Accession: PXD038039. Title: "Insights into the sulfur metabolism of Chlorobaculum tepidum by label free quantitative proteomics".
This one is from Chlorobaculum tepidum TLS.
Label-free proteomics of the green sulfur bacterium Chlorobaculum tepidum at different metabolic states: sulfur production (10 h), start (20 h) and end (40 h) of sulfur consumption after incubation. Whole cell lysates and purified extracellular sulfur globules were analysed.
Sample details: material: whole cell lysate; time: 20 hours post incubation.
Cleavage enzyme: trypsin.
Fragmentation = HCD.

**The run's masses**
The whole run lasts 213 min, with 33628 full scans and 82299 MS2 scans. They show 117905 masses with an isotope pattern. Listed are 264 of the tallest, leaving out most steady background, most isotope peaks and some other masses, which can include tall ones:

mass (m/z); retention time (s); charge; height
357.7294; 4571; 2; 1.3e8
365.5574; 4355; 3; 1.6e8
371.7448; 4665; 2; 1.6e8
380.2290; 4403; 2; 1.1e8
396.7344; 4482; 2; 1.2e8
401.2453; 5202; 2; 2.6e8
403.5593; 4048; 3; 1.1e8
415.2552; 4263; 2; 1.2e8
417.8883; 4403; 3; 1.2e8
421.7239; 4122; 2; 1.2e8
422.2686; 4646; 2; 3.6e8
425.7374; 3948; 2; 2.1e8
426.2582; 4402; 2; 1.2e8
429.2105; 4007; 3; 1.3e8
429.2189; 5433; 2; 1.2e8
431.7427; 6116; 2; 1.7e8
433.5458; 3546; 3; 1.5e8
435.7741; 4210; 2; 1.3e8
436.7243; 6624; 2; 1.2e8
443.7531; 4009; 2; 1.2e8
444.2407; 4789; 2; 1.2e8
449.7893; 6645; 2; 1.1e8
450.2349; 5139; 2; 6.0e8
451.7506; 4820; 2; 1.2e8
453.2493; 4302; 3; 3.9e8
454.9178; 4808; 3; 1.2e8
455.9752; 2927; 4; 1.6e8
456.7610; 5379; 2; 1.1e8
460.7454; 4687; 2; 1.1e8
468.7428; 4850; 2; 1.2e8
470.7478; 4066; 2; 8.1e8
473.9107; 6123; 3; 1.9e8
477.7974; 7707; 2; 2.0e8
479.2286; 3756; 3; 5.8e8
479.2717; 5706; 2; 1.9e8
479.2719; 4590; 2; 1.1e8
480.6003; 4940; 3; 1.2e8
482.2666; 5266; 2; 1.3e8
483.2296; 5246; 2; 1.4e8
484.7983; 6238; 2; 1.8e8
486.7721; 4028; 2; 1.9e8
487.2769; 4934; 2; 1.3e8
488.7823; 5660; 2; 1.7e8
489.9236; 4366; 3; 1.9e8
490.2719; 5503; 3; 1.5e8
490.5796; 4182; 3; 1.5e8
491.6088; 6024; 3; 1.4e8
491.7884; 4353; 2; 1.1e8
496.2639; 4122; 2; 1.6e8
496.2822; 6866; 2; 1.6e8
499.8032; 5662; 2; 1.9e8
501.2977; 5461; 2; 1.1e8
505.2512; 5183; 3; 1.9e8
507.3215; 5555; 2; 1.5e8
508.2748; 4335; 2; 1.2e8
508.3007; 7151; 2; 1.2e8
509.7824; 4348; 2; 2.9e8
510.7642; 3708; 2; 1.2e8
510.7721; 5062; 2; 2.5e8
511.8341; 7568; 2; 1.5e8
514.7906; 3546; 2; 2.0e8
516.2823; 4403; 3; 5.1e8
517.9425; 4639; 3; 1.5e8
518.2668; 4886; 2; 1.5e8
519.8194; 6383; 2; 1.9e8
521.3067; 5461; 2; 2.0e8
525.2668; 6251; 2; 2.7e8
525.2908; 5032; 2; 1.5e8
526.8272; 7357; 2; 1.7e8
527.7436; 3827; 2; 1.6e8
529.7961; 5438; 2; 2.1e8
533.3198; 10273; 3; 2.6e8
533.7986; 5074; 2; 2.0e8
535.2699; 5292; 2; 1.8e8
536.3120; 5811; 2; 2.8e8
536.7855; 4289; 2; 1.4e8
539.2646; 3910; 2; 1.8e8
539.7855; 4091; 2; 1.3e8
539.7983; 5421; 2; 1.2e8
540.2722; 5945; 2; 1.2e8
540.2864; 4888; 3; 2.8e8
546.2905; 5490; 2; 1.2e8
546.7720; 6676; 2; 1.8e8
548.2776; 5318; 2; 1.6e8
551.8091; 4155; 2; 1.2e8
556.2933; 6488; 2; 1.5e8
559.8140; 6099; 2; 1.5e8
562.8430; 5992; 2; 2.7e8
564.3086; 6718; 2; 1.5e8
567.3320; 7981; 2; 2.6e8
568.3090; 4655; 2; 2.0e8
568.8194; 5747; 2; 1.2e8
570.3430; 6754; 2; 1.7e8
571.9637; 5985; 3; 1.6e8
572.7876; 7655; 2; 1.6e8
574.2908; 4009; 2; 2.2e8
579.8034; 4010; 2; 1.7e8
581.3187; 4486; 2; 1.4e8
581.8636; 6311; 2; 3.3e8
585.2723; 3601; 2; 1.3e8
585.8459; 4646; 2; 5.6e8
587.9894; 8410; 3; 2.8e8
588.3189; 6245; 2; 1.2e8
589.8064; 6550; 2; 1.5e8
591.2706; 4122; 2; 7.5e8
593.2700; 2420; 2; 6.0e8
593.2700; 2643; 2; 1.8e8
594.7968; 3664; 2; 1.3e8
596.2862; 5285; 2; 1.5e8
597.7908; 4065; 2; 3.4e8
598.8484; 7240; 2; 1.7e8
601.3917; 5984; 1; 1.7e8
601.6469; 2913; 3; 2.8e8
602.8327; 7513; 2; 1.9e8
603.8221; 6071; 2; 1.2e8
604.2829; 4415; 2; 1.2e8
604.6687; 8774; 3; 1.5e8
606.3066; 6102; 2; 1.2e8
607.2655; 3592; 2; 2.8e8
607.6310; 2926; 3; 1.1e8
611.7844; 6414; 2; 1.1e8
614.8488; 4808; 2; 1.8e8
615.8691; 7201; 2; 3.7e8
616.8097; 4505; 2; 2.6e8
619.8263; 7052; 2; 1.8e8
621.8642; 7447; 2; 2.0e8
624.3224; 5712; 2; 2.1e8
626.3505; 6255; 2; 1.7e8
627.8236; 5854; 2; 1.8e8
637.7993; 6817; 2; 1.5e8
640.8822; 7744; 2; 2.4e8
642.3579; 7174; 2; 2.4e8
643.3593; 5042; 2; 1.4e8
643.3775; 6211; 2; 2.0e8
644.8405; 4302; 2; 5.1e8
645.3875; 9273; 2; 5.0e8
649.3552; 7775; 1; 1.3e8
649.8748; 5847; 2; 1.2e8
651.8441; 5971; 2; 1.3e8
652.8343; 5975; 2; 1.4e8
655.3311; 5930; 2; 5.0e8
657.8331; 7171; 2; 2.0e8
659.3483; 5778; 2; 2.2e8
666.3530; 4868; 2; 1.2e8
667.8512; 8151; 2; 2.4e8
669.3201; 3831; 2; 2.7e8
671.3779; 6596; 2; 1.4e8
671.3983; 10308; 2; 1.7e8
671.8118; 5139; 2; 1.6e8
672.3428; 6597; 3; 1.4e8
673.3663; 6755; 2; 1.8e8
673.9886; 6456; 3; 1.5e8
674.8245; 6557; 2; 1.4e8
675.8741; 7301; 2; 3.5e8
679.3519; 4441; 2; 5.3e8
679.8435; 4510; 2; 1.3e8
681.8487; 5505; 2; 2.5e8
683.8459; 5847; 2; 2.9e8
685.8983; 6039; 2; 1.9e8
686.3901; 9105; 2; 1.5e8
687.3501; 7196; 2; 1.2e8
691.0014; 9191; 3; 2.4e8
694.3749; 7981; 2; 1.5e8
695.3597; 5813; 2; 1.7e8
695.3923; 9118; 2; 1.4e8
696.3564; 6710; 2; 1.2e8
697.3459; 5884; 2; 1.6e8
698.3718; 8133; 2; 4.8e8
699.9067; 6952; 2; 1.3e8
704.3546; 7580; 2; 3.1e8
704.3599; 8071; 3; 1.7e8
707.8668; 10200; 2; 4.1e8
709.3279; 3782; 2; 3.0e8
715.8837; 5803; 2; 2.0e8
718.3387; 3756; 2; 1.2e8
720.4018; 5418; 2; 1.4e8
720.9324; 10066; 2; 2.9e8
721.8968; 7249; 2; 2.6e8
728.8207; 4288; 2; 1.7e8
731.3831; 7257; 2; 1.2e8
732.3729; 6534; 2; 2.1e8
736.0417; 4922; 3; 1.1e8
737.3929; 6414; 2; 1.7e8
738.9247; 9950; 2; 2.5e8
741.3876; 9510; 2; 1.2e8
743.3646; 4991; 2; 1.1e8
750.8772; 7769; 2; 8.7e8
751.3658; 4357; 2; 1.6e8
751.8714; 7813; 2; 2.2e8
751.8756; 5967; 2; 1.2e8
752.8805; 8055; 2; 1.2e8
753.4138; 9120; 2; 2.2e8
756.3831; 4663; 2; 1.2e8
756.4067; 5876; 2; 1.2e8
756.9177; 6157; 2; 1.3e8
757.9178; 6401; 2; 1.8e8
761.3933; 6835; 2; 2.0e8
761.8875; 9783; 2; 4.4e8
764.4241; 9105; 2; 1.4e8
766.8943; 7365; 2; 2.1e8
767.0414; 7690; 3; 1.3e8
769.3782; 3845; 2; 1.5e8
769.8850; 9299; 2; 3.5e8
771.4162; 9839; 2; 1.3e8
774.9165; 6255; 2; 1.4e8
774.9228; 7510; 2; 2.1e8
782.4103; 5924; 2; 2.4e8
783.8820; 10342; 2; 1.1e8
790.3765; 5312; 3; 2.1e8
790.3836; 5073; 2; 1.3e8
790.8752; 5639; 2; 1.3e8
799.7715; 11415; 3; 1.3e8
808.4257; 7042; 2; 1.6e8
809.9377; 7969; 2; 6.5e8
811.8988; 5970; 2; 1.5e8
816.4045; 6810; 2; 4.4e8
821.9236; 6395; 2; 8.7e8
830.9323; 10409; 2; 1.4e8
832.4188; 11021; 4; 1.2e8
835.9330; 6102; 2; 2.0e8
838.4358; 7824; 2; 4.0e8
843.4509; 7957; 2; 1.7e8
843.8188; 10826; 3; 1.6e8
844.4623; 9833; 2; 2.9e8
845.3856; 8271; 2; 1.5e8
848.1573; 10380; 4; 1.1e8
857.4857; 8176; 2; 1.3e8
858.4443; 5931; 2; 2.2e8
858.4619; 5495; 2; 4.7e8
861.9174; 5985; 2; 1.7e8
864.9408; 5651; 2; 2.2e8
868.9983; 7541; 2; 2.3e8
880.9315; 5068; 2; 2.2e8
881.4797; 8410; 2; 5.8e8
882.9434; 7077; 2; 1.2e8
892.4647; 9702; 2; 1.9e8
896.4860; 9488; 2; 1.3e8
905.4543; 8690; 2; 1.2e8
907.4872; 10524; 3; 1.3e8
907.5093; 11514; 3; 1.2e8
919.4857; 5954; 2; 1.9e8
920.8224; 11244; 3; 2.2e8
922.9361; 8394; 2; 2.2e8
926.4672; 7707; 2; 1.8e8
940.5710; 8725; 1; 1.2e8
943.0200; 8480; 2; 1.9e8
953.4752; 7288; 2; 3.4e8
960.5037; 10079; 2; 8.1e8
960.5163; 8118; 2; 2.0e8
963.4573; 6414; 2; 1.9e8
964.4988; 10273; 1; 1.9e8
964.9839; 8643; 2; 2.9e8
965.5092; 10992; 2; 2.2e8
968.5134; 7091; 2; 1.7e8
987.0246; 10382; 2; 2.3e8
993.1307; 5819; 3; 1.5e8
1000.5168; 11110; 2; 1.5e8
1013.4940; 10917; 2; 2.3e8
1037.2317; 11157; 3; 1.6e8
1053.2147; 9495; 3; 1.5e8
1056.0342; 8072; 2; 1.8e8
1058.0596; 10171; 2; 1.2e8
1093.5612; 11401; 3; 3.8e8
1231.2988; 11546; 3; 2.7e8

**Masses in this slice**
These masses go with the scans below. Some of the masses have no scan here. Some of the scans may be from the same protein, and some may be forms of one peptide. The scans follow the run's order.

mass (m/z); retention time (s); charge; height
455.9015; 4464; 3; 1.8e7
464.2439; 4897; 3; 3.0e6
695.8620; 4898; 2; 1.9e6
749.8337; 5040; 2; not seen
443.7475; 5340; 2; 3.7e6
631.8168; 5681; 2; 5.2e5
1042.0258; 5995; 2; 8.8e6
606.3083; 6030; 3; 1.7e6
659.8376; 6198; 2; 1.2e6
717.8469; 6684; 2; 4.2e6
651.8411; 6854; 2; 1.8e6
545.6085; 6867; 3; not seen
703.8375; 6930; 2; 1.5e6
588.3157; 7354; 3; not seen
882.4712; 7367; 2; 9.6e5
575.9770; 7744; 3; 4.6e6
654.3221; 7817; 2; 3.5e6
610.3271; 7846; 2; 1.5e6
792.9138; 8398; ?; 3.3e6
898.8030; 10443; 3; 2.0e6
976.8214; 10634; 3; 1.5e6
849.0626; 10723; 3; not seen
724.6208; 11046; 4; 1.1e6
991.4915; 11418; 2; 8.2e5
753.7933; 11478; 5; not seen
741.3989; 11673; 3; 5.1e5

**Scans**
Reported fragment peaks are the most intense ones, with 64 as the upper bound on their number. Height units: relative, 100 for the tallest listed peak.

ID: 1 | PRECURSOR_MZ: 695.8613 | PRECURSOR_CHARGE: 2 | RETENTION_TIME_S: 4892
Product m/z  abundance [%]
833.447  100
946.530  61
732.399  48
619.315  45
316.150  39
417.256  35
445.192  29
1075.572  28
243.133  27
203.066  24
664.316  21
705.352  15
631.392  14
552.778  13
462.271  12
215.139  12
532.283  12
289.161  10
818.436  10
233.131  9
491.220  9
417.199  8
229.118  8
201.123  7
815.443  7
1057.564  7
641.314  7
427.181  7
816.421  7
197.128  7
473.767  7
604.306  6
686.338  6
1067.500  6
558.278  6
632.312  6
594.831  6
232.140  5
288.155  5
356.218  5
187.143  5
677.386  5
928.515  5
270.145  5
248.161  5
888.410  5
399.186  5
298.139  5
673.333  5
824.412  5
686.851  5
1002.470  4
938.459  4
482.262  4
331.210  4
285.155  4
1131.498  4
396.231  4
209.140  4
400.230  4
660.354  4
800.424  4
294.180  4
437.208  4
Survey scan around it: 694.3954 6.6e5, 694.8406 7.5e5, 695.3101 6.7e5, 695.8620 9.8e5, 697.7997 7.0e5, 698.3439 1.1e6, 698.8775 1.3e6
Peak identities: y3+ +NRK at 417.256; y4+ +D at 532.283; y5+ +S at 619.315; y6+ +L at 732.399; y7+ +T at 833.447; y8+ +L at 946.530; y8++ at 473.767; y9+ +E at 1075.572; y10++ +L at 594.831; b2+ +SD at 203.066; b3+ +L at 316.150; b4+ +E at 445.192; b5+ +L at 558.278; y3-NH3+ at 400.230; y7-H2O+ at 815.443; y7-NH3+ at 816.421; y8-H2O+ at 928.515; y9-H2O+ at 1057.564; b3-H2O+ at 298.139; b4-H2O+ at 427.181; b6-H2O+ at 641.314; a3+ at 288.155; a4+ at 417.199; precursor-H2O++ at 686.851; LT-CO internal at 187.143; LT-H2O internal at 197.128; LS internal at 201.123; LT internal at 215.139; DL internal at 229.118; LE internal at 243.133; LEL internal at 356.218
Best candidate: SDLELTLSDNRK
Certainty: 99%
Protein: Polyphosphate kinase 2 (ppk2, O68984)

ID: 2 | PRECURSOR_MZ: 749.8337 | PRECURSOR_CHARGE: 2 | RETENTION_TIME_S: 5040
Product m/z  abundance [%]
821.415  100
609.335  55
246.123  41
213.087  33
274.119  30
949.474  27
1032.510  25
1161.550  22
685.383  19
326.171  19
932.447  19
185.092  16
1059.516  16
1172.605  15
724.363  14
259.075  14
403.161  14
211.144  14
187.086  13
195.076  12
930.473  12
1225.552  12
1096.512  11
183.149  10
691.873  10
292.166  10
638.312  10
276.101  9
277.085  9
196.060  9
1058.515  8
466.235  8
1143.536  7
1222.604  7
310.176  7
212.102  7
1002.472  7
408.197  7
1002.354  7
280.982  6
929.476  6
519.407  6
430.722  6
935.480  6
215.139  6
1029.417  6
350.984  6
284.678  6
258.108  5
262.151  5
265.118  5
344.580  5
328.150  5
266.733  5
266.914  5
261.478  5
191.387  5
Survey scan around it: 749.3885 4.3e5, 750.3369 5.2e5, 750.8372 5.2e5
Peak identities: y5+ at 609.335; y6+ +D at 724.363; y7+ +P at 821.415; y8+ +Q at 949.474; y9+ +M(ox) at 1096.512; y10+ +E at 1225.552; b2+ +SW at 274.119; b3+ +E at 403.161; y8-NH3+ at 932.447; y8-H2O++ at 466.235; y9-CH4SO+ at 1032.510; y10-CH4SO+ at 1161.550; a2+ at 246.123; PD-CO internal at 185.092; PD internal at 213.087; EM(ox)-H2O internal at 259.075; TY internal at 265.118; M(ox)Q internal at 276.101; EM(ox) internal at 277.085
Best candidate: SWEM(ox)QPDGTYIR
Certainty: 99%
Protein: Polyphosphate kinase 2 (ppk2, O68984)

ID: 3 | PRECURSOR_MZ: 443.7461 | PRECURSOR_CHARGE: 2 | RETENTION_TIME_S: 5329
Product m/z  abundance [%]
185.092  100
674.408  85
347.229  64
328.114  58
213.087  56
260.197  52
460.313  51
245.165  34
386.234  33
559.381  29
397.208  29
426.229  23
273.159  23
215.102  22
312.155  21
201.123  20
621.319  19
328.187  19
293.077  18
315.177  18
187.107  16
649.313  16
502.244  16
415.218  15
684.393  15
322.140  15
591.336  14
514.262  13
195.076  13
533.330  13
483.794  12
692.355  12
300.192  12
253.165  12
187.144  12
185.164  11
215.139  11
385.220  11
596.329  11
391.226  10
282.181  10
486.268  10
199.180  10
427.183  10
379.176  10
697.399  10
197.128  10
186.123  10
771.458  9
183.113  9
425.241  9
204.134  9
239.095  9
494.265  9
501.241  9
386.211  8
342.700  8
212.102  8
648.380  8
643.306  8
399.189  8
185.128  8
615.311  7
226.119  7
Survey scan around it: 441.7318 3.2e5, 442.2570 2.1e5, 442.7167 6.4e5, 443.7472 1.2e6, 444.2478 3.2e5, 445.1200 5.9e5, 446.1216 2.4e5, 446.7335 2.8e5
Peak identities: y2+ +IK at 260.197; y3+ +S at 347.229; y4+ +L at 460.313; y5+ +V at 559.381; y6+ +D at 674.408; y7+ +P at 771.458; y7++ at 386.234; b2+ +DP at 213.087; b3+ +D at 328.114; b4+ +V at 427.183; b2-H2O+ at 195.076; a2+ at 185.092; a4+ at 399.189; LS-H2O internal at 183.113; DV-CO internal at 187.107; LS internal at 201.123; DV internal at 215.102; VLS-H2O internal at 282.181; VLS internal at 300.192; PDV internal at 312.155; DVL internal at 328.187; DVLS internal at 415.218; PDVL internal at 425.241
Best candidate: DPDVLSIK
Certainty: 99%
Protein: Polyphosphate kinase 2 (ppk2, O68984) (or a close relative)

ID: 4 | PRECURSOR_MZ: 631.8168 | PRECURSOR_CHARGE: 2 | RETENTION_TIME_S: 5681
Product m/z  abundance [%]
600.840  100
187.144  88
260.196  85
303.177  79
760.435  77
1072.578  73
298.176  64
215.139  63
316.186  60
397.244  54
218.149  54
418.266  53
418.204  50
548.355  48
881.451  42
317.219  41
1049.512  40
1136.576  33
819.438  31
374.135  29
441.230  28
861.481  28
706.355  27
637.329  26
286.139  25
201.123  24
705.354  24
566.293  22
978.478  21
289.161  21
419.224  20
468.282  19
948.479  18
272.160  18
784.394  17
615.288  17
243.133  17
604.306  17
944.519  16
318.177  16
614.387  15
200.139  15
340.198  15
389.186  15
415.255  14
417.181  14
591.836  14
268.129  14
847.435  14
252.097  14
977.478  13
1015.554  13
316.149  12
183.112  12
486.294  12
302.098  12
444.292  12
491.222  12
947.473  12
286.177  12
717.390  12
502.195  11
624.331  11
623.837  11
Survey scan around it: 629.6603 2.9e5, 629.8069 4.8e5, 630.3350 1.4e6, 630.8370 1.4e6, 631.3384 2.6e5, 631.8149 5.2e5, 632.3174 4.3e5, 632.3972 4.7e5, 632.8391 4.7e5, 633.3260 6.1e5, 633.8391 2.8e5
Relative to scan 1, the neutral mass is about 128.09 Da lighter. The peaks in common include scan 1's b3+. Moved by the same mass: scan 1's y3+ to 289.161 (y2+ here), y5+ to 491.222 (y4+ here), y6+ to 604.306 (y5+ here), y7+ to 705.354 (y6+ here), y9+ to 947.473 (y8+ here).
Peak identities: y2+ +NR at 289.161; y4+ +SD at 491.222; y5+ +L at 604.306; y6+ +T at 705.354; y8+ +EL at 947.473; b3+ +SDL at 316.149
Best candidate: SDLELTLSDNR
Certainty: 90%
Protein: Polyphosphate kinase 2 (ppk2, O68984)
Probable second peptide in the scan: TIAMEGTDGLVR/2 at m/z 631.82, with b2+ at 215.139; b3+ at 286.177; y4+ at 444.292; y7+ at 717.390; y9+ at 977.478

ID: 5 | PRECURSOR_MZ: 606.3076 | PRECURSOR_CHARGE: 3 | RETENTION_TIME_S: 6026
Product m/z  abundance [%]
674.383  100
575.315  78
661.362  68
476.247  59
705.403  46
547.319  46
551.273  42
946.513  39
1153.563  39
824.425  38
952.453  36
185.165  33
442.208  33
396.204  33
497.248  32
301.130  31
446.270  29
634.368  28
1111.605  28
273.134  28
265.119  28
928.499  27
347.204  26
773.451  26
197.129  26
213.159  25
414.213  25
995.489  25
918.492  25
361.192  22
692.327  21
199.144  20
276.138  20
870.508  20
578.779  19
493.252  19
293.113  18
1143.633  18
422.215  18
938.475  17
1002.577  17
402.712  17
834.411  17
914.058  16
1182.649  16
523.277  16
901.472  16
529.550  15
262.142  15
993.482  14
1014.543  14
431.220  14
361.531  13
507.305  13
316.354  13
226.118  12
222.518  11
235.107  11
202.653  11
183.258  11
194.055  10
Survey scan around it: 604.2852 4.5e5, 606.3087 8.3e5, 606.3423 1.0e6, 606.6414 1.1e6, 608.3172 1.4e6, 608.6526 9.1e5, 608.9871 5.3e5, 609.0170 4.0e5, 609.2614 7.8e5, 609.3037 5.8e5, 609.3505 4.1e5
Peak identities: y3+ +TAR at 347.204; y4+ +V at 446.270; y5+ +T at 547.319; y6+ +N at 661.362; y7+ +Y at 824.425; y8+ +N at 938.475; y9+ +G at 995.489; y11+ +GT at 1153.563; b2+ +HY at 301.130; b3+ +L at 414.213; b4+ +H at 551.273; b4++ at 276.138; b6++ +LG at 361.192; b9+ +TGN at 993.482; b9++ at 497.248; b10++ +Y at 578.779; b3-H2O+ at 396.204; b7-H2O++ at 402.712; b8-H2O++ at 431.220; a2+ at 273.134; a4+ at 523.277
Best candidate: HYLHLGTGNYNTVTAR
Certainty: 99%
Protein: Polyphosphate kinase 2 (ppk2, O68984)
Probable second peptide in the scan: VLAGGHVAPGSPVVVVSDR/3 at m/z 606.01, with b2+ at 213.159; y4+ at 476.247; y5+ at 575.315; b7+ at 634.368; y6+ at 674.383; b8+ at 705.403; y7+ at 773.451; y8+ at 870.508; b11+ at 946.513; y11+ at 1111.605; y12+ at 1182.649

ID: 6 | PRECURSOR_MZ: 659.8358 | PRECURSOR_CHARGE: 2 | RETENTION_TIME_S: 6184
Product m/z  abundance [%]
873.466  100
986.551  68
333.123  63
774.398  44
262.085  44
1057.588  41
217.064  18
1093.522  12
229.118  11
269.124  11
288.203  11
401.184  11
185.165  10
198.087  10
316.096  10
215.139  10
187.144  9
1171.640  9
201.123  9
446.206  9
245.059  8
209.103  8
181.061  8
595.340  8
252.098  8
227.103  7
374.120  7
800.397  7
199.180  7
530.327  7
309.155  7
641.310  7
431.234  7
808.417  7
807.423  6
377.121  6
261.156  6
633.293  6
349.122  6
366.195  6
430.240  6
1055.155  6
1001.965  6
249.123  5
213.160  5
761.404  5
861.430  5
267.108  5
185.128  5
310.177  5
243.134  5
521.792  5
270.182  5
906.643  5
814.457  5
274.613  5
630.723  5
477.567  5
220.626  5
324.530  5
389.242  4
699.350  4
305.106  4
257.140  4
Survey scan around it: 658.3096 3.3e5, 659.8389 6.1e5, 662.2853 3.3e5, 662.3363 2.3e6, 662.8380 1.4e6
Peak identities: y2+ +IR at 288.203; y4+ +EI at 530.327; y6+ +DE at 774.398; y7+ +V at 873.466; y8+ +L at 986.551; y9+ +A at 1057.588; y10+ +N at 1171.640; b2+ +M(ox)N at 262.085; b3+ +A at 333.123; b4+ +L at 446.206; b2-CH4SO+ at 198.087; b2-NH3+ at 245.059; b3-CH4SO+ at 269.124; b3-NH3+ at 316.096; AL internal at 185.128; LV-CO internal at 185.165; LV internal at 213.160; EI-CO internal at 215.139; EI internal at 243.134; DEE internal at 374.120
Best candidate: M(ox)NALVDEEIIR
Certainty: 99%
Protein: Polyphosphate kinase 2 (ppk2, O68984)

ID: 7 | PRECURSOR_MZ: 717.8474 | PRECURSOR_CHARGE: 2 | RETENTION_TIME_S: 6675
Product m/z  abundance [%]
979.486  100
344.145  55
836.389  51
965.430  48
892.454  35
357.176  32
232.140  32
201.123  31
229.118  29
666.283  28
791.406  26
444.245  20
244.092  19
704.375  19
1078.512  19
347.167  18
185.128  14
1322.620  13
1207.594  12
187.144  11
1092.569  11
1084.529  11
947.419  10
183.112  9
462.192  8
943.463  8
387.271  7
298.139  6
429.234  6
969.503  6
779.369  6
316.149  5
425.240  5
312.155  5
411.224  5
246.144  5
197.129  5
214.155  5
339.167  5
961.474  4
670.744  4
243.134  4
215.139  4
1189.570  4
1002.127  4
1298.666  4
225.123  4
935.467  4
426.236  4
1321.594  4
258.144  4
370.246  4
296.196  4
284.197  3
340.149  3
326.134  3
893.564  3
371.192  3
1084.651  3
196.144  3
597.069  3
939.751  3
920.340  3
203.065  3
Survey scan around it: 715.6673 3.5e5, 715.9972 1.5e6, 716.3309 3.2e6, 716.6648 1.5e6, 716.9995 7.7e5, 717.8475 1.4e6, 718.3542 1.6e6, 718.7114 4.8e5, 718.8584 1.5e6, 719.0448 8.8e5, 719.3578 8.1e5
Peak identities: y2+ +GR at 232.140; y3+ +D at 347.167; y4+ +D at 462.192; y6+ +GF at 666.283; y7+ +L at 779.369; y8+ +G at 836.389; y9+ +E at 965.430; y10+ +I at 1078.512; y12+ +DQ at 1321.594; b2+ +LD at 229.118; b3+ +Q at 357.176; y9-H2O+ at 947.419; b3-H2O+ at 339.167; b3-NH3+ at 340.149; a2+ at 201.123; QIE internal at 371.192
Best candidate: LDQIEGLGFDDGR
Certainty: 99%
Protein: Polyphosphate kinase 2 (ppk2, O68984)
Probable second peptide in the scan: LDDISTSGMELVR/2 at m/z 718.36, with b3+ at 344.145; y3+ at 387.271; y6+ at 704.375; y7+ at 791.406; y8+ at 892.454; y9+ at 979.486; y10+ at 1092.569; y11+ at 1207.594; y12+ at 1322.620

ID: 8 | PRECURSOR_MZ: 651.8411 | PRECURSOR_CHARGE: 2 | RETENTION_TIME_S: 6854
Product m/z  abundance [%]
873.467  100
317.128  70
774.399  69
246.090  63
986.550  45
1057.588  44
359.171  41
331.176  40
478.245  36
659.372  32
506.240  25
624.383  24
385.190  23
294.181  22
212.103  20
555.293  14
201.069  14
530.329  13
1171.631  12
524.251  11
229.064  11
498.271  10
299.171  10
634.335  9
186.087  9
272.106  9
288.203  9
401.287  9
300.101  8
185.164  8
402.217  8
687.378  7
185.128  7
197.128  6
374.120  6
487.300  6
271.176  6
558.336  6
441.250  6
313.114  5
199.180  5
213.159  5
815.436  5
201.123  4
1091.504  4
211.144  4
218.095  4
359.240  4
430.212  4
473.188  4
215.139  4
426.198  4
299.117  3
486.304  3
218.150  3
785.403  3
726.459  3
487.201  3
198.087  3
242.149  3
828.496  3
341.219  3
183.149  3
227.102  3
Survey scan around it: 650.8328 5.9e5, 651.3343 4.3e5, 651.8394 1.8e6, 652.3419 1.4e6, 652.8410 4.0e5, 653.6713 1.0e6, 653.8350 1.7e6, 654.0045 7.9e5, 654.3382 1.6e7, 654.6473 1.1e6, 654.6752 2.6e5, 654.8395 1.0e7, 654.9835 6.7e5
Against scan 6, the neutral mass is about 15.99 Da lighter. Shared peaks include scan 6's y2+, y4+, y6+, y7+, y8+, y9+ and y10+. Moved by the same mass: that scan's b2+ to 246.090, b3+ to 317.128, b4+ to 430.212.
Peak identities: y2+ +IR at 288.203; y3+ +I at 401.287; y4+ +E at 530.329; y5+ +E at 659.372; y6+ +D at 774.399; y7+ +V at 873.467; y8+ +L at 986.550; y9+ +A at 1057.588; y10+ +N at 1171.631; b2+ +MN at 246.090; b3+ +A at 317.128; b4+ +L at 430.212; y2-NH3+ at 271.176; b2-NH3+ at 229.064; b3-H2O+ at 299.117; b3-NH3+ at 300.101; a2+ at 218.095; a4+ at 402.217; AL internal at 185.128; LV-CO internal at 185.164; NA internal at 186.087; LV internal at 213.159; NAL internal at 299.171; DEE internal at 374.120; VDEE internal at 473.188; DEEI internal at 487.201
Best candidate: MNALVDEEIIR
Certainty: 99%
Protein: Polyphosphate kinase 2 (ppk2, O68984)

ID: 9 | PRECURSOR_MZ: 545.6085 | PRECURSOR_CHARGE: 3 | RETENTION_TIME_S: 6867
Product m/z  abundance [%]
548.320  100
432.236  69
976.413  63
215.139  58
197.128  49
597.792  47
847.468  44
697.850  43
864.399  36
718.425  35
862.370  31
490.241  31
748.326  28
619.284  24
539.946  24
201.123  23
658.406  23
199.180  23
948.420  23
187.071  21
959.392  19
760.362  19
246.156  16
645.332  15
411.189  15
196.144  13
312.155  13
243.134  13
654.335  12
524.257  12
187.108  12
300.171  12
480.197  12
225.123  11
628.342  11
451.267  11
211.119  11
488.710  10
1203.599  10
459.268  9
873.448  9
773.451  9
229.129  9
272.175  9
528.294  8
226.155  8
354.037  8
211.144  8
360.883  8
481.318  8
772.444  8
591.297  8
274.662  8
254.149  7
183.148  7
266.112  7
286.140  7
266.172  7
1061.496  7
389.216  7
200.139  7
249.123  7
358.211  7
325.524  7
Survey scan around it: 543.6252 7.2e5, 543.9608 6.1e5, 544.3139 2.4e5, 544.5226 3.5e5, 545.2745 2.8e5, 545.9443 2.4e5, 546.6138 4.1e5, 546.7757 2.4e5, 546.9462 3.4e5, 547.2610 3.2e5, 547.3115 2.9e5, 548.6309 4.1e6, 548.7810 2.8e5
Peak identities: y2+ +AR at 246.156; y3+ +W at 432.236; y5+ +IL at 658.406; y6+ +N at 772.444; b4+ at 490.241; b5+ +E at 619.284; b6+ +E at 748.326; b7+ +N at 862.370; b8+ +N at 976.413; b8++ at 488.710; y2-NH3+ at 229.129; y4-NH3+ at 528.294; b2-NH3+ at 211.119; b8-NH3+ at 959.392; b8-NH3++ at 480.197; a8+ at 948.420; y6+ isotope at 773.451
Best candidate: ARFDEENNILWAR via the M+1 peak
Certainty: 99%
Protein: Polyphosphate kinase 2 (ppk2, O68984)

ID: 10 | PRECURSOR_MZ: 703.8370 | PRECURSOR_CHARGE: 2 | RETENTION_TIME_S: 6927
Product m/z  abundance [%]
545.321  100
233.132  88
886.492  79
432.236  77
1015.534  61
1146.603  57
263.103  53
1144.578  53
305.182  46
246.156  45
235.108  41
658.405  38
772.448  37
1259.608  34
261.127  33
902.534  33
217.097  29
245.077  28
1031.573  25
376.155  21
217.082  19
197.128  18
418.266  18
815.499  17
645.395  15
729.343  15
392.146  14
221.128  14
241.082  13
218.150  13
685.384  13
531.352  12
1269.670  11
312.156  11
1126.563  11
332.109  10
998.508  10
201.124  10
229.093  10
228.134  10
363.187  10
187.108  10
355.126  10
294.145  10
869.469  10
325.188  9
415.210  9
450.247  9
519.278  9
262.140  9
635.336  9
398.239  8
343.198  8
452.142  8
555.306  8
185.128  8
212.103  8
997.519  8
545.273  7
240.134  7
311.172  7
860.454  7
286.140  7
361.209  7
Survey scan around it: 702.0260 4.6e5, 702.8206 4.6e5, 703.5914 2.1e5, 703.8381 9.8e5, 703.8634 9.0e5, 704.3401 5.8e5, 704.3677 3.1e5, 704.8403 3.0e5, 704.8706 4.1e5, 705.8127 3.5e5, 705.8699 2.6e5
Peak identities: y2+ +AR at 246.156; y3+ +W at 432.236; y4+ +L at 545.321; y5+ +I at 658.405; y6+ +N at 772.448; y7+ +N at 886.492; y8+ +E at 1015.534; y9+ +E at 1144.578; y10+ +D at 1259.608; b2+ +FD at 263.103; b3+ +E at 392.146; y3-NH3+ at 415.210; y7-NH3+ at 869.469; y8-H2O+ at 997.519; y8-NH3+ at 998.508; y9-H2O+ at 1126.563; a2+ at 235.108; DE-CO internal at 217.082; NI internal at 228.134; NN internal at 229.093; DE internal at 245.077
Best candidate: FDEENNILWAR
Certainty: 99%
Protein: Polyphosphate kinase 2 (ppk2, O68984)
Probable second peptide in the scan: M(ox)LDESGLNLISAK/2 at m/z 703.86, with y2+ at 218.150; b2+ at 261.127; y3+ at 305.182; b3+ at 376.155; y4+ at 418.266; y5+ at 531.352; y6+ at 645.395; y8+ at 815.499; y9+ at 902.534; y10+ at 1031.573; y11+ at 1146.603

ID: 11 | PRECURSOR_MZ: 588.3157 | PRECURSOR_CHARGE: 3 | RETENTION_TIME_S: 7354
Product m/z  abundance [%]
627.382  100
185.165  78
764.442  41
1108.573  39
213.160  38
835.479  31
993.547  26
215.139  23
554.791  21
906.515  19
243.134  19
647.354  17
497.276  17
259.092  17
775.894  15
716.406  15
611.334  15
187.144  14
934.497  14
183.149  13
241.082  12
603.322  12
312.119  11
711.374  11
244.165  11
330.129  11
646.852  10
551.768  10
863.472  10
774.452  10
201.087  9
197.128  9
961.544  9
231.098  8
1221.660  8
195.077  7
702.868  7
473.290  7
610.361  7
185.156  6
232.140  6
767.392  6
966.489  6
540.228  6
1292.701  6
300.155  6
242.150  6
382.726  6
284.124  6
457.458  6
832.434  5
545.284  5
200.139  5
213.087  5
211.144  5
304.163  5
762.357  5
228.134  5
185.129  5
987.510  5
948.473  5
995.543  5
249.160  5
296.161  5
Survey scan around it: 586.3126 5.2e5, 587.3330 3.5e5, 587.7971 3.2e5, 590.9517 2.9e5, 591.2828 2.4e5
Peak identities: y2+ +ER at 304.163; y5+ +PLL at 627.382; y6+ +H at 764.442; y6++ at 382.726; y7+ +A at 835.479; y8+ +A at 906.515; y9+ +S at 993.547; y9++ at 497.276; y10+ +D at 1108.573; y10++ at 554.791; y11+ +L at 1221.660; y11++ at 611.334; y12+ +A at 1292.701; y12++ at 646.852; y13++ +E at 711.374; y14++ +E at 775.894; y15++ +L at 832.434; b2+ +VL at 213.160; y5-NH3+ at 610.361; a2+ at 185.165; PL-CO internal at 183.149; AL internal at 185.129; EA internal at 201.087; PL internal at 211.144; LE-CO internal at 215.139; EE-CO internal at 231.098; EE-H2O internal at 241.082; LE internal at 243.134; EE internal at 259.092; ALD internal at 300.155; EEA-H2O internal at 312.119; EEA internal at 330.129
Best candidate: VLEEALDSAAHPLLER
Certainty: 99%
Protein: Polyphosphate kinase 2 (ppk2, O68984)

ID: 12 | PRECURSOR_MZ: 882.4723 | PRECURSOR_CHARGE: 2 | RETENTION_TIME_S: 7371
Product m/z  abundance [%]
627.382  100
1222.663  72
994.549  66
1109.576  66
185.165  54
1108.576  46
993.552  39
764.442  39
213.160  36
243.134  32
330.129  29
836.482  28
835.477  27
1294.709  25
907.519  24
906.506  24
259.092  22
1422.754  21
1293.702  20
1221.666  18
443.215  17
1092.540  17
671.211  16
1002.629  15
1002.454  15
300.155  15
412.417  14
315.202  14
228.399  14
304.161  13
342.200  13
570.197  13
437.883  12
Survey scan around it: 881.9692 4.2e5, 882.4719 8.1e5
Peak identities: y2+ +ER at 304.161; y5+ +PLL at 627.382; y6+ +H at 764.442; y7+ +A at 835.477; y8+ +A at 906.506; y9+ +S at 993.552; y10+ +D at 1108.576; y11+ +L at 1221.666; b2+ +VL at 213.160; b3+ +E at 342.200; a2+ at 185.165; LE internal at 243.134; EE internal at 259.092; ALD internal at 300.155; EEA internal at 330.129; LEEA internal at 443.215; y7+ isotope at 836.482; y9+ isotope at 994.549; y10+ isotope at 1109.576; y11+ isotope at 1222.663
Best candidate: VLEEALDSAAHPLLER via the M+1 peak
Certainty: 99%
Protein: Polyphosphate kinase 2 (ppk2, O68984)

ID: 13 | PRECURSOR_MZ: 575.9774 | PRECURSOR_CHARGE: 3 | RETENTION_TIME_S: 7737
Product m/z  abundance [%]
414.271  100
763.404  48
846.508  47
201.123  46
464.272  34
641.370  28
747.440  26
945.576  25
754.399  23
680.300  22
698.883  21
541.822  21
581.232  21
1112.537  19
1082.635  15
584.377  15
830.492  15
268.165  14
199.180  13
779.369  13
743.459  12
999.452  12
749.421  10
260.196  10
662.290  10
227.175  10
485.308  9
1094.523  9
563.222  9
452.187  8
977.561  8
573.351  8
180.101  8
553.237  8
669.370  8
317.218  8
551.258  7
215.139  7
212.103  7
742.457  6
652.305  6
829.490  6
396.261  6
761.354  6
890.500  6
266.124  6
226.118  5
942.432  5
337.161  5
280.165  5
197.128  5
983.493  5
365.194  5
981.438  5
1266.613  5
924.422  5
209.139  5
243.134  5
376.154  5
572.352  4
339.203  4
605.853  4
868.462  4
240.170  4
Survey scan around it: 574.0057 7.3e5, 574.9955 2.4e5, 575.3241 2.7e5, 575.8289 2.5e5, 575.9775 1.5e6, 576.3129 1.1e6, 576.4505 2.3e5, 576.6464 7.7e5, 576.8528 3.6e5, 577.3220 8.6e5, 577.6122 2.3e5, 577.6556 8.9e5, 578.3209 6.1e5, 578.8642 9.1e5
Peak identities: y2+ +LK at 260.196; y3+ +G at 317.218; y4+ +P at 414.271; y6+ +GL at 584.377; y7+ +Y at 747.440; y8+ +V at 846.508; y9+ +V at 945.576; y10+ +H at 1082.635; y10++ at 541.822; y12++ +GA at 605.853; y13++ +A at 641.370; y14++ +D at 698.883; y15++ +E at 763.404; b2+ +SL at 201.123; y4-H2O+ at 396.261; y8-NH3+ at 829.490; y15-H2O++ at 754.399; LE-CO internal at 215.139; LE internal at 243.134; GAH internal at 266.124; GLP internal at 268.165; AGAH internal at 337.161; GAHV internal at 365.194
Best candidate: SLEDAGAHVVYGLPGLK
Certainty: 99%
Protein: Polyphosphate kinase 2 (ppk2, O68984)

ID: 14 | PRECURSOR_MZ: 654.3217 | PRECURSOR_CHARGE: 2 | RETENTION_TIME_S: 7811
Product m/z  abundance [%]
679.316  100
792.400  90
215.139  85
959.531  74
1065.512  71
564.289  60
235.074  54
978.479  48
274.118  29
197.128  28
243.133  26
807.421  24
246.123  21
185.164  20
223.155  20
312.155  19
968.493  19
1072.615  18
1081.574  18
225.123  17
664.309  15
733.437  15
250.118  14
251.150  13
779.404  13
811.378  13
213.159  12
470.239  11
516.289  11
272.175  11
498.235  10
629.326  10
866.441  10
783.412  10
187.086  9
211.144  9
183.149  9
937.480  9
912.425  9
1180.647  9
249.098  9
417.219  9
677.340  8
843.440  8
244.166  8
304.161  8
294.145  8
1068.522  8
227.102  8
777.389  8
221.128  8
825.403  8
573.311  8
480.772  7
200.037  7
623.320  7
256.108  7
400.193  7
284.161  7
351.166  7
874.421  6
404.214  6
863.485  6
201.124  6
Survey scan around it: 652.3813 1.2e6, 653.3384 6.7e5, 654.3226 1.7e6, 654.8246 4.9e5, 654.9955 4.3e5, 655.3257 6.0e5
Peak identities: y3+ +NQR at 417.219; y4+ +F at 564.289; y5+ +D at 679.316; y6+ +I at 792.400; y7+ +W at 978.479; y8+ +S at 1065.512; b2+ +EL at 243.133; b5+ +SWI at 629.326; y3-NH3+ at 400.193; b2-H2O+ at 225.123; b3-H2O+ at 312.155; b4-H2O+ at 498.235; a2+ at 215.139; LS internal at 201.124; SW-CO internal at 246.123; SW-H2O internal at 256.108; SW internal at 274.118
Best candidate: ELSWIDFNQR
Certainty: 99%
Protein: Polyphosphate kinase 2 (ppk2, O68984)

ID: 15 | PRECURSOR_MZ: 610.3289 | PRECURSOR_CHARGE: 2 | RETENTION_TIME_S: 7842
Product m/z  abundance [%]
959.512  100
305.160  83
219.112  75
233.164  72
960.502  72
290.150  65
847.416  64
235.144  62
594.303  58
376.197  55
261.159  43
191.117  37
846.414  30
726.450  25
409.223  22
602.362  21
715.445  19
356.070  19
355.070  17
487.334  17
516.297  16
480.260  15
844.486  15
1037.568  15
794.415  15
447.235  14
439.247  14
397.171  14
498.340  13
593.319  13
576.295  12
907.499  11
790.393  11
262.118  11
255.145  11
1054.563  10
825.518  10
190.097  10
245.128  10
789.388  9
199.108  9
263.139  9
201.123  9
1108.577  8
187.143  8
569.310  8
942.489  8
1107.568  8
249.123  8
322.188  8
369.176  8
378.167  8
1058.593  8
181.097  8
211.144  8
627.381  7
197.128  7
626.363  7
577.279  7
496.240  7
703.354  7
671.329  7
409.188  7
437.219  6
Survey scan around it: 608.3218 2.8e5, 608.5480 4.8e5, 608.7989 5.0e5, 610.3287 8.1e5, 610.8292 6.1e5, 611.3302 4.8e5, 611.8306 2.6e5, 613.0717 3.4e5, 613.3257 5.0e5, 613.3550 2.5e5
Peak identities: y4+ at 516.297; y7+ +SAD at 789.388; y8+ +G at 846.414; y9+ +L at 959.512; y9++ at 480.260; b2+ +IF at 261.159; y2-NH3+ at 255.145; y9-NH3+ at 942.489; a2+ at 233.164
Best candidate: IFLGSADIMPR
Certainty: 90%
Protein: Polyphosphate kinase 2 (ppk2, O68984)

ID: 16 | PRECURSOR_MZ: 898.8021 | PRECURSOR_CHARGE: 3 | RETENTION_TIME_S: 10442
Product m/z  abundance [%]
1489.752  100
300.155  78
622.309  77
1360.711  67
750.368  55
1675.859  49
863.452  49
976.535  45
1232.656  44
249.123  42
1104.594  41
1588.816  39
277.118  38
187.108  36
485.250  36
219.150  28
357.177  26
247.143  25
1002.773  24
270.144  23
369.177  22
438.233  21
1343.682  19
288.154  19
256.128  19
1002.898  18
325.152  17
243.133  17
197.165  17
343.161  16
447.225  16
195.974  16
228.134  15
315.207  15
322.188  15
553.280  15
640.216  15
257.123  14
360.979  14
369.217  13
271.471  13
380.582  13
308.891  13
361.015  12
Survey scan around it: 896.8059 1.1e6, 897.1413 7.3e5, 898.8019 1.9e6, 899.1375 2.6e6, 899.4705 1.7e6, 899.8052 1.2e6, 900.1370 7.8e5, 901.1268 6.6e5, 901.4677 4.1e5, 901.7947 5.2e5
Peak identities: y2+ +FR at 322.188; y3+ +Y at 485.250; y4+ +H at 622.309; y5+ +Q at 750.368; y6+ +L at 863.452; y7+ +L at 976.535; y8+ +Q at 1104.594; y9+ +Q at 1232.656; y10+ +Q at 1360.711; y11+ +E at 1489.752; y12+ +V at 1588.816; y13+ +S at 1675.859; b3+ +GIE at 300.155; b4+ +F at 447.225; y10-NH3+ at 1343.682; VS internal at 187.108; FV-CO internal at 219.150; IE internal at 243.133; FV internal at 247.143; EF-CO internal at 249.123; QQ internal at 257.123; SSL-H2O internal at 270.144; EF internal at 277.118; SSL internal at 288.154; VEQ internal at 357.177
Best candidate: GIEFVSVSSLSVEQQQLLQHYFR
Certainty: 99%
Protein: Polyphosphate kinase 2 (ppk2, O68984)

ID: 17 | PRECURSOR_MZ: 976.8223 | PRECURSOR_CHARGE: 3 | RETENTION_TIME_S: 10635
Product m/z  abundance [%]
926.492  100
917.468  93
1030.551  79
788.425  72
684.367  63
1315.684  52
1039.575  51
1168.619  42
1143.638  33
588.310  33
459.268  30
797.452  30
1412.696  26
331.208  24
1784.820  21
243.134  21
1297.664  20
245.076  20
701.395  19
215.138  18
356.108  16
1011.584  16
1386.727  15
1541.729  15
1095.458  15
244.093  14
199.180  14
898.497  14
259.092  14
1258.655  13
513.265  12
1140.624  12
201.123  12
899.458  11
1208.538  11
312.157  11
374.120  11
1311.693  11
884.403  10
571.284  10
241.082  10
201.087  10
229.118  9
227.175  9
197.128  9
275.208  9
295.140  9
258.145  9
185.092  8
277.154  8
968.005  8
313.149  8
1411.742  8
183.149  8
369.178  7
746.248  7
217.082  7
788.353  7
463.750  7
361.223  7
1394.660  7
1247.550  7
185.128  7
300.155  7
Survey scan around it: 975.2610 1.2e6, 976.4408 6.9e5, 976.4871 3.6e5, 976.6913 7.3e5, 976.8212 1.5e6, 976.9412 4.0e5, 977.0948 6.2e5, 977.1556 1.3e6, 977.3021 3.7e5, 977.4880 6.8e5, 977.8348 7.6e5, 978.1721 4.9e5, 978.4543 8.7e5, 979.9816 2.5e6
Peak identities: y3+ +GVR at 331.208; y4+ +Q at 459.268; y5+ +E at 588.310; y6+ +I at 701.395; y7+ +S at 788.425; y8+ +E at 917.468; y9+ +L at 1030.551; y10+ +L at 1143.638; y11+ +D at 1258.655; y12+ +G at 1315.684; y13+ +A at 1386.727; b2+ +II at 227.175; b6+ at 684.367; b7+ +I at 797.452; b8+ +E at 926.492; b8++ at 463.750; b9+ +I at 1039.575; b10+ +E at 1168.619; b11+ +E at 1297.664; b12+ +D at 1412.696; b13+ +E at 1541.729; b16+ +AGD at 1784.820; y5-NH3+ at 571.284; y8-H2O+ at 899.458; b16-NH3++ at 884.403; a2+ at 199.180; a8+ at 898.497; a9+ at 1011.584; a10+ at 1140.624; EA internal at 201.087; SI internal at 201.123; IE-CO internal at 215.138; ES internal at 217.082; DI internal at 229.118; EE-H2O internal at 241.082; IE internal at 243.134; AGD internal at 244.093; ED internal at 245.076; EE internal at 259.092; ADI internal at 300.155; EED-H2O internal at 356.108; EED internal at 374.120
Best candidate: IIRDADIEIEEDEAGDLLESIEQGVR via the M+1 peak
Certainty: 99%
Protein: Polyphosphate kinase 2 (ppk2, O68984)

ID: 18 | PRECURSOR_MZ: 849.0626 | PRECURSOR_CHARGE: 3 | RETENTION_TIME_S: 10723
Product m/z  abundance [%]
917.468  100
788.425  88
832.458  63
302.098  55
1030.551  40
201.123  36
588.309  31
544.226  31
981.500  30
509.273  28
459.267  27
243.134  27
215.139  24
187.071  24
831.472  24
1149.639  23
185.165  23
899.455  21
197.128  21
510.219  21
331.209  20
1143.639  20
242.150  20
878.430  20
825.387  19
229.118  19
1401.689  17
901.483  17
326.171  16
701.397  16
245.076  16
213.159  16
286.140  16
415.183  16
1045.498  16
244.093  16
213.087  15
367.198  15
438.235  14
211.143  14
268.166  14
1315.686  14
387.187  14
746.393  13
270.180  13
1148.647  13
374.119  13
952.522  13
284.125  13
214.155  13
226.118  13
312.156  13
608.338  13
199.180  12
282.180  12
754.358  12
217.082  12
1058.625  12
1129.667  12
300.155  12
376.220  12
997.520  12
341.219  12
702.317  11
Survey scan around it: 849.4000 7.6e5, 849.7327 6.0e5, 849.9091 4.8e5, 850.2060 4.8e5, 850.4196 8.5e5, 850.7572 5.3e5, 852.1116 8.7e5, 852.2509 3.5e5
Peak identities: y3+ +GVR at 331.209; y4+ +Q at 459.267; y5+ +E at 588.309; y6+ +I at 701.397; y7+ +S at 788.425; y8+ +E at 917.468; y9+ +L at 1030.551; y10+ +L at 1143.639; y12+ +GD at 1315.686; b2+ +DA at 187.071; b3+ +D at 302.098; b4+ +I at 415.183; b5+ +E at 544.226; y8-H2O+ at 899.455; a4+ at 387.187; AGD internal at 244.093; GDL internal at 286.140; ADI internal at 300.155; EED internal at 374.119
Best candidate: DADIEIEEDEAGDLLESIEQGVR
Certainty: 99%
Protein: Polyphosphate kinase 2 (ppk2, O68984)

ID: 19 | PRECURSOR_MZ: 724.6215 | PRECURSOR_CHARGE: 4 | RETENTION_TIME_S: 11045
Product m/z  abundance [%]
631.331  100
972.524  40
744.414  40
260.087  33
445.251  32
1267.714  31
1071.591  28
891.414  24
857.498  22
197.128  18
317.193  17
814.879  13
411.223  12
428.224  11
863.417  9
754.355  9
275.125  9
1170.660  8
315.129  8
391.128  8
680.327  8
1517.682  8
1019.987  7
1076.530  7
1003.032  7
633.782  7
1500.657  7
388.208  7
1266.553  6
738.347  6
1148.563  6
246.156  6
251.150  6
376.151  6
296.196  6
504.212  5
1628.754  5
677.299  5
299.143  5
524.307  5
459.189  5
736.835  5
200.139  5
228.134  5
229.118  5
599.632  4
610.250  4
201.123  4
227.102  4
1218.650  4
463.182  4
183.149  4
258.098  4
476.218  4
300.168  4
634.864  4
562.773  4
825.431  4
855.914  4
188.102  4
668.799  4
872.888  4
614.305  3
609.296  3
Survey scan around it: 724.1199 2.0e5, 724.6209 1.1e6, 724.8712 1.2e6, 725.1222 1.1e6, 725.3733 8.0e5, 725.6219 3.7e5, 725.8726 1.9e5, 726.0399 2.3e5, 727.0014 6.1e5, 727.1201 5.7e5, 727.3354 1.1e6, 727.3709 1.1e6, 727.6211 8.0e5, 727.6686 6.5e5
Peak identities: y2+ +AR at 246.156; y3+ +A at 317.193; y4+ +Q at 445.251; y5+ +W at 631.331; y6+ +I at 744.414; y7+ +L at 857.498; y8+ +D at 972.524; y9+ +V at 1071.591; y10+ +V at 1170.660; y11+ +P at 1267.714; y17++ at 1003.032; b3+ +SGD at 260.087; b4+ +M at 391.128; b5+ +L at 504.212; b7+ +LH at 754.355; b8+ +H at 891.414; b11+ +PYD at 1266.553; b11++ at 633.782; b12++ +S at 677.299; b13+ +F at 1500.657; b14+ +K at 1628.754; b14++ at 814.879; b18++ at 1019.987; b18+++ at 680.327; b19++ +L at 1076.530; y3-NH3+ at 300.168; y4-NH3+ at 428.224; y5-NH3+ at 614.305; a5+ at 476.218; a8+ at 863.417; PV internal at 197.128; DL-CO internal at 201.123; DL internal at 229.118; LH internal at 251.150; HH internal at 275.125; PVV internal at 296.196; PYD internal at 376.151; LHH internal at 388.208; PVVD internal at 411.223; PYDS internal at 463.182; PVVDL internal at 524.307; PYDSF internal at 610.250; PYDSFK internal at 738.347
Best candidate: SGDMLLHHPYDSFKPVVDLIWQAAR
Certainty: 99%
Protein: Polyphosphate kinase 2 (ppk2, O68984)

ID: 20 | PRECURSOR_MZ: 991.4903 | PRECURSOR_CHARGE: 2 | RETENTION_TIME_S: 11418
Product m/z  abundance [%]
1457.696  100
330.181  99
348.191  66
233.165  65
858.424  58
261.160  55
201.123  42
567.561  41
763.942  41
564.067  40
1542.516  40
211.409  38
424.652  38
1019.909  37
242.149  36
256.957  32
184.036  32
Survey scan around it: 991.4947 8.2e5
Peak identities: y6+ at 858.424; b2+ +FL at 261.160; b3+ +S at 348.191; b3-H2O+ at 330.181; a2+ at 233.165
Best candidate: FLSIFSSNLDEFFM(ox)IR
Certainty: 60%
Protein: Polyphosphate kinase 2 (ppk2, O68984), if the peptide is right

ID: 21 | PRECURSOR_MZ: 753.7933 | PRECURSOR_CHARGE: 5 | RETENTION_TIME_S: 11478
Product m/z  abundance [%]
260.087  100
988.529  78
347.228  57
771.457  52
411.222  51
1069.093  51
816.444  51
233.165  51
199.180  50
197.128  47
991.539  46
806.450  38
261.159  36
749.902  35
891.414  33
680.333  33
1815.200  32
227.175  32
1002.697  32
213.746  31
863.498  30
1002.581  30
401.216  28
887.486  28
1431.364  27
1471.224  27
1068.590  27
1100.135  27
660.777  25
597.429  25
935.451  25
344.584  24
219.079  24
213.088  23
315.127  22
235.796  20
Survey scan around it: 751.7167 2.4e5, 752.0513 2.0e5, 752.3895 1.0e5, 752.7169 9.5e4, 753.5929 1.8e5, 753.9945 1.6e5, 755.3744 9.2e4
Peak identities: y3+ +SIK at 347.228; y7+ at 771.457; y13++ at 749.902; y14++ +I at 806.450; b3+ +SGD at 260.087; b8+ at 891.414; b18+++ at 680.333; PVVD internal at 411.222
Best candidate: SGDMLLHHPYDSFKPVVDLIWQAARDPDVLSIK via the M+2 peak
Certainty: 60%
Protein: Polyphosphate kinase 2 (ppk2, O68984), if the peptide is right

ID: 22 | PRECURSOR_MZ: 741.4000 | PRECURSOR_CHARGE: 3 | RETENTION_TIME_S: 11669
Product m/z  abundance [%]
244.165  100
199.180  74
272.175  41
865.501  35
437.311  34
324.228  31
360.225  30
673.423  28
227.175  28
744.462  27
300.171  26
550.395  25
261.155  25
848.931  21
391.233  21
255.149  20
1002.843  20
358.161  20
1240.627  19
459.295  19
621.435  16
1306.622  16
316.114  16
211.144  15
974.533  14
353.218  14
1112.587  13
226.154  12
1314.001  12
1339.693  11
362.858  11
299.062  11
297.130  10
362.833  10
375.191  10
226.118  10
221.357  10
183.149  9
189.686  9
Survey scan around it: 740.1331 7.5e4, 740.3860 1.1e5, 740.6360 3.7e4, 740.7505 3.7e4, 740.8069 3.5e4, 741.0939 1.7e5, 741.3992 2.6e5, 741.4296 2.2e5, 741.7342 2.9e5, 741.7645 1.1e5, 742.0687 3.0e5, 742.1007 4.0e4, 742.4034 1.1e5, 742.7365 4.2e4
Peak identities: y2+ +PK at 244.165; y3+ +F at 391.233; y8+ at 974.533; y10+ +EH at 1240.627; y11+ +V at 1339.693; y14++ +EDL at 848.931; b2+ +LL at 227.175; y2-H2O+ at 226.154; a2+ at 199.180; LED internal at 358.161
Best candidate: LLWLEDLVEHNLDQLFPK
Certainty: 90%
Protein: Polyphosphate kinase 2 (ppk2, O68984)

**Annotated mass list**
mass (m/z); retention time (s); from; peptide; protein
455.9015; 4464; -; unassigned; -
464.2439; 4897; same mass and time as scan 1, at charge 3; SDLELTLSDNRK; ppk2
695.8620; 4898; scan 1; SDLELTLSDNRK; ppk2
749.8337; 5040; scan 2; SWEM(ox)QPDGTYIR; ppk2
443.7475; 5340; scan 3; DPDVLSIK; ppk2 (or a close relative)
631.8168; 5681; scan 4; SDLELTLSDNR; ppk2
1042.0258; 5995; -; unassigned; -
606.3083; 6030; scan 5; HYLHLGTGNYNTVTAR; ppk2
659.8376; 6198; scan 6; M(ox)NALVDEEIIR; ppk2
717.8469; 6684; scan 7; LDQIEGLGFDDGR; ppk2
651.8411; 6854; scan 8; MNALVDEEIIR; ppk2
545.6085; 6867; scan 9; ARFDEENNILWAR via the M+1 peak; ppk2
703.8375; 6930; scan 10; FDEENNILWAR; ppk2
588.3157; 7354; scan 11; VLEEALDSAAHPLLER; ppk2
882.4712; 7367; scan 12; VLEEALDSAAHPLLER via the M+1 peak; ppk2
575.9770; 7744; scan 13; SLEDAGAHVVYGLPGLK; ppk2
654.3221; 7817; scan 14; ELSWIDFNQR; ppk2
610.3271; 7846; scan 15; IFLGSADIMPR; ppk2
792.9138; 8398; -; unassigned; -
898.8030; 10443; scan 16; GIEFVSVSSLSVEQQQLLQHYFR; ppk2
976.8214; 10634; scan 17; IIRDADIEIEEDEAGDLLESIEQGVR via the M+1 peak; ppk2
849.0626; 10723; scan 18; DADIEIEEDEAGDLLESIEQGVR; ppk2
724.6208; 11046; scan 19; SGDMLLHHPYDSFKPVVDLIWQAAR; ppk2
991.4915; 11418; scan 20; FLSIFSSNLDEFFM(ox)IR (uncertain); ppk2, if the peptide is right
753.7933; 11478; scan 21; SGDMLLHHPYDSFKPVVDLIWQAARDPDVLSIK via the M+2 peak (uncertain); ppk2, if the peptide is right
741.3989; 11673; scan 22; LLWLEDLVEHNLDQLFPK; ppk2

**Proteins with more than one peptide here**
- Scans 1, 2, 3, 4, 5, 6, 7, 8, 9, 10, 11, 12, 13, 14, 15, 16, 17, 18, 19 and 22: 18 peptides of Polyphosphate kinase 2 (ppk2, O68984). These scans cover residues 29-54, 128-150, 207-219, 222-239, 250-275, 358-390, 424-453, 471-486, 557-567, 626-636 and 659-682 of its 714 residues. 1 of the peptides could also come from a close relative. Scans 20 and 21 may belong here too.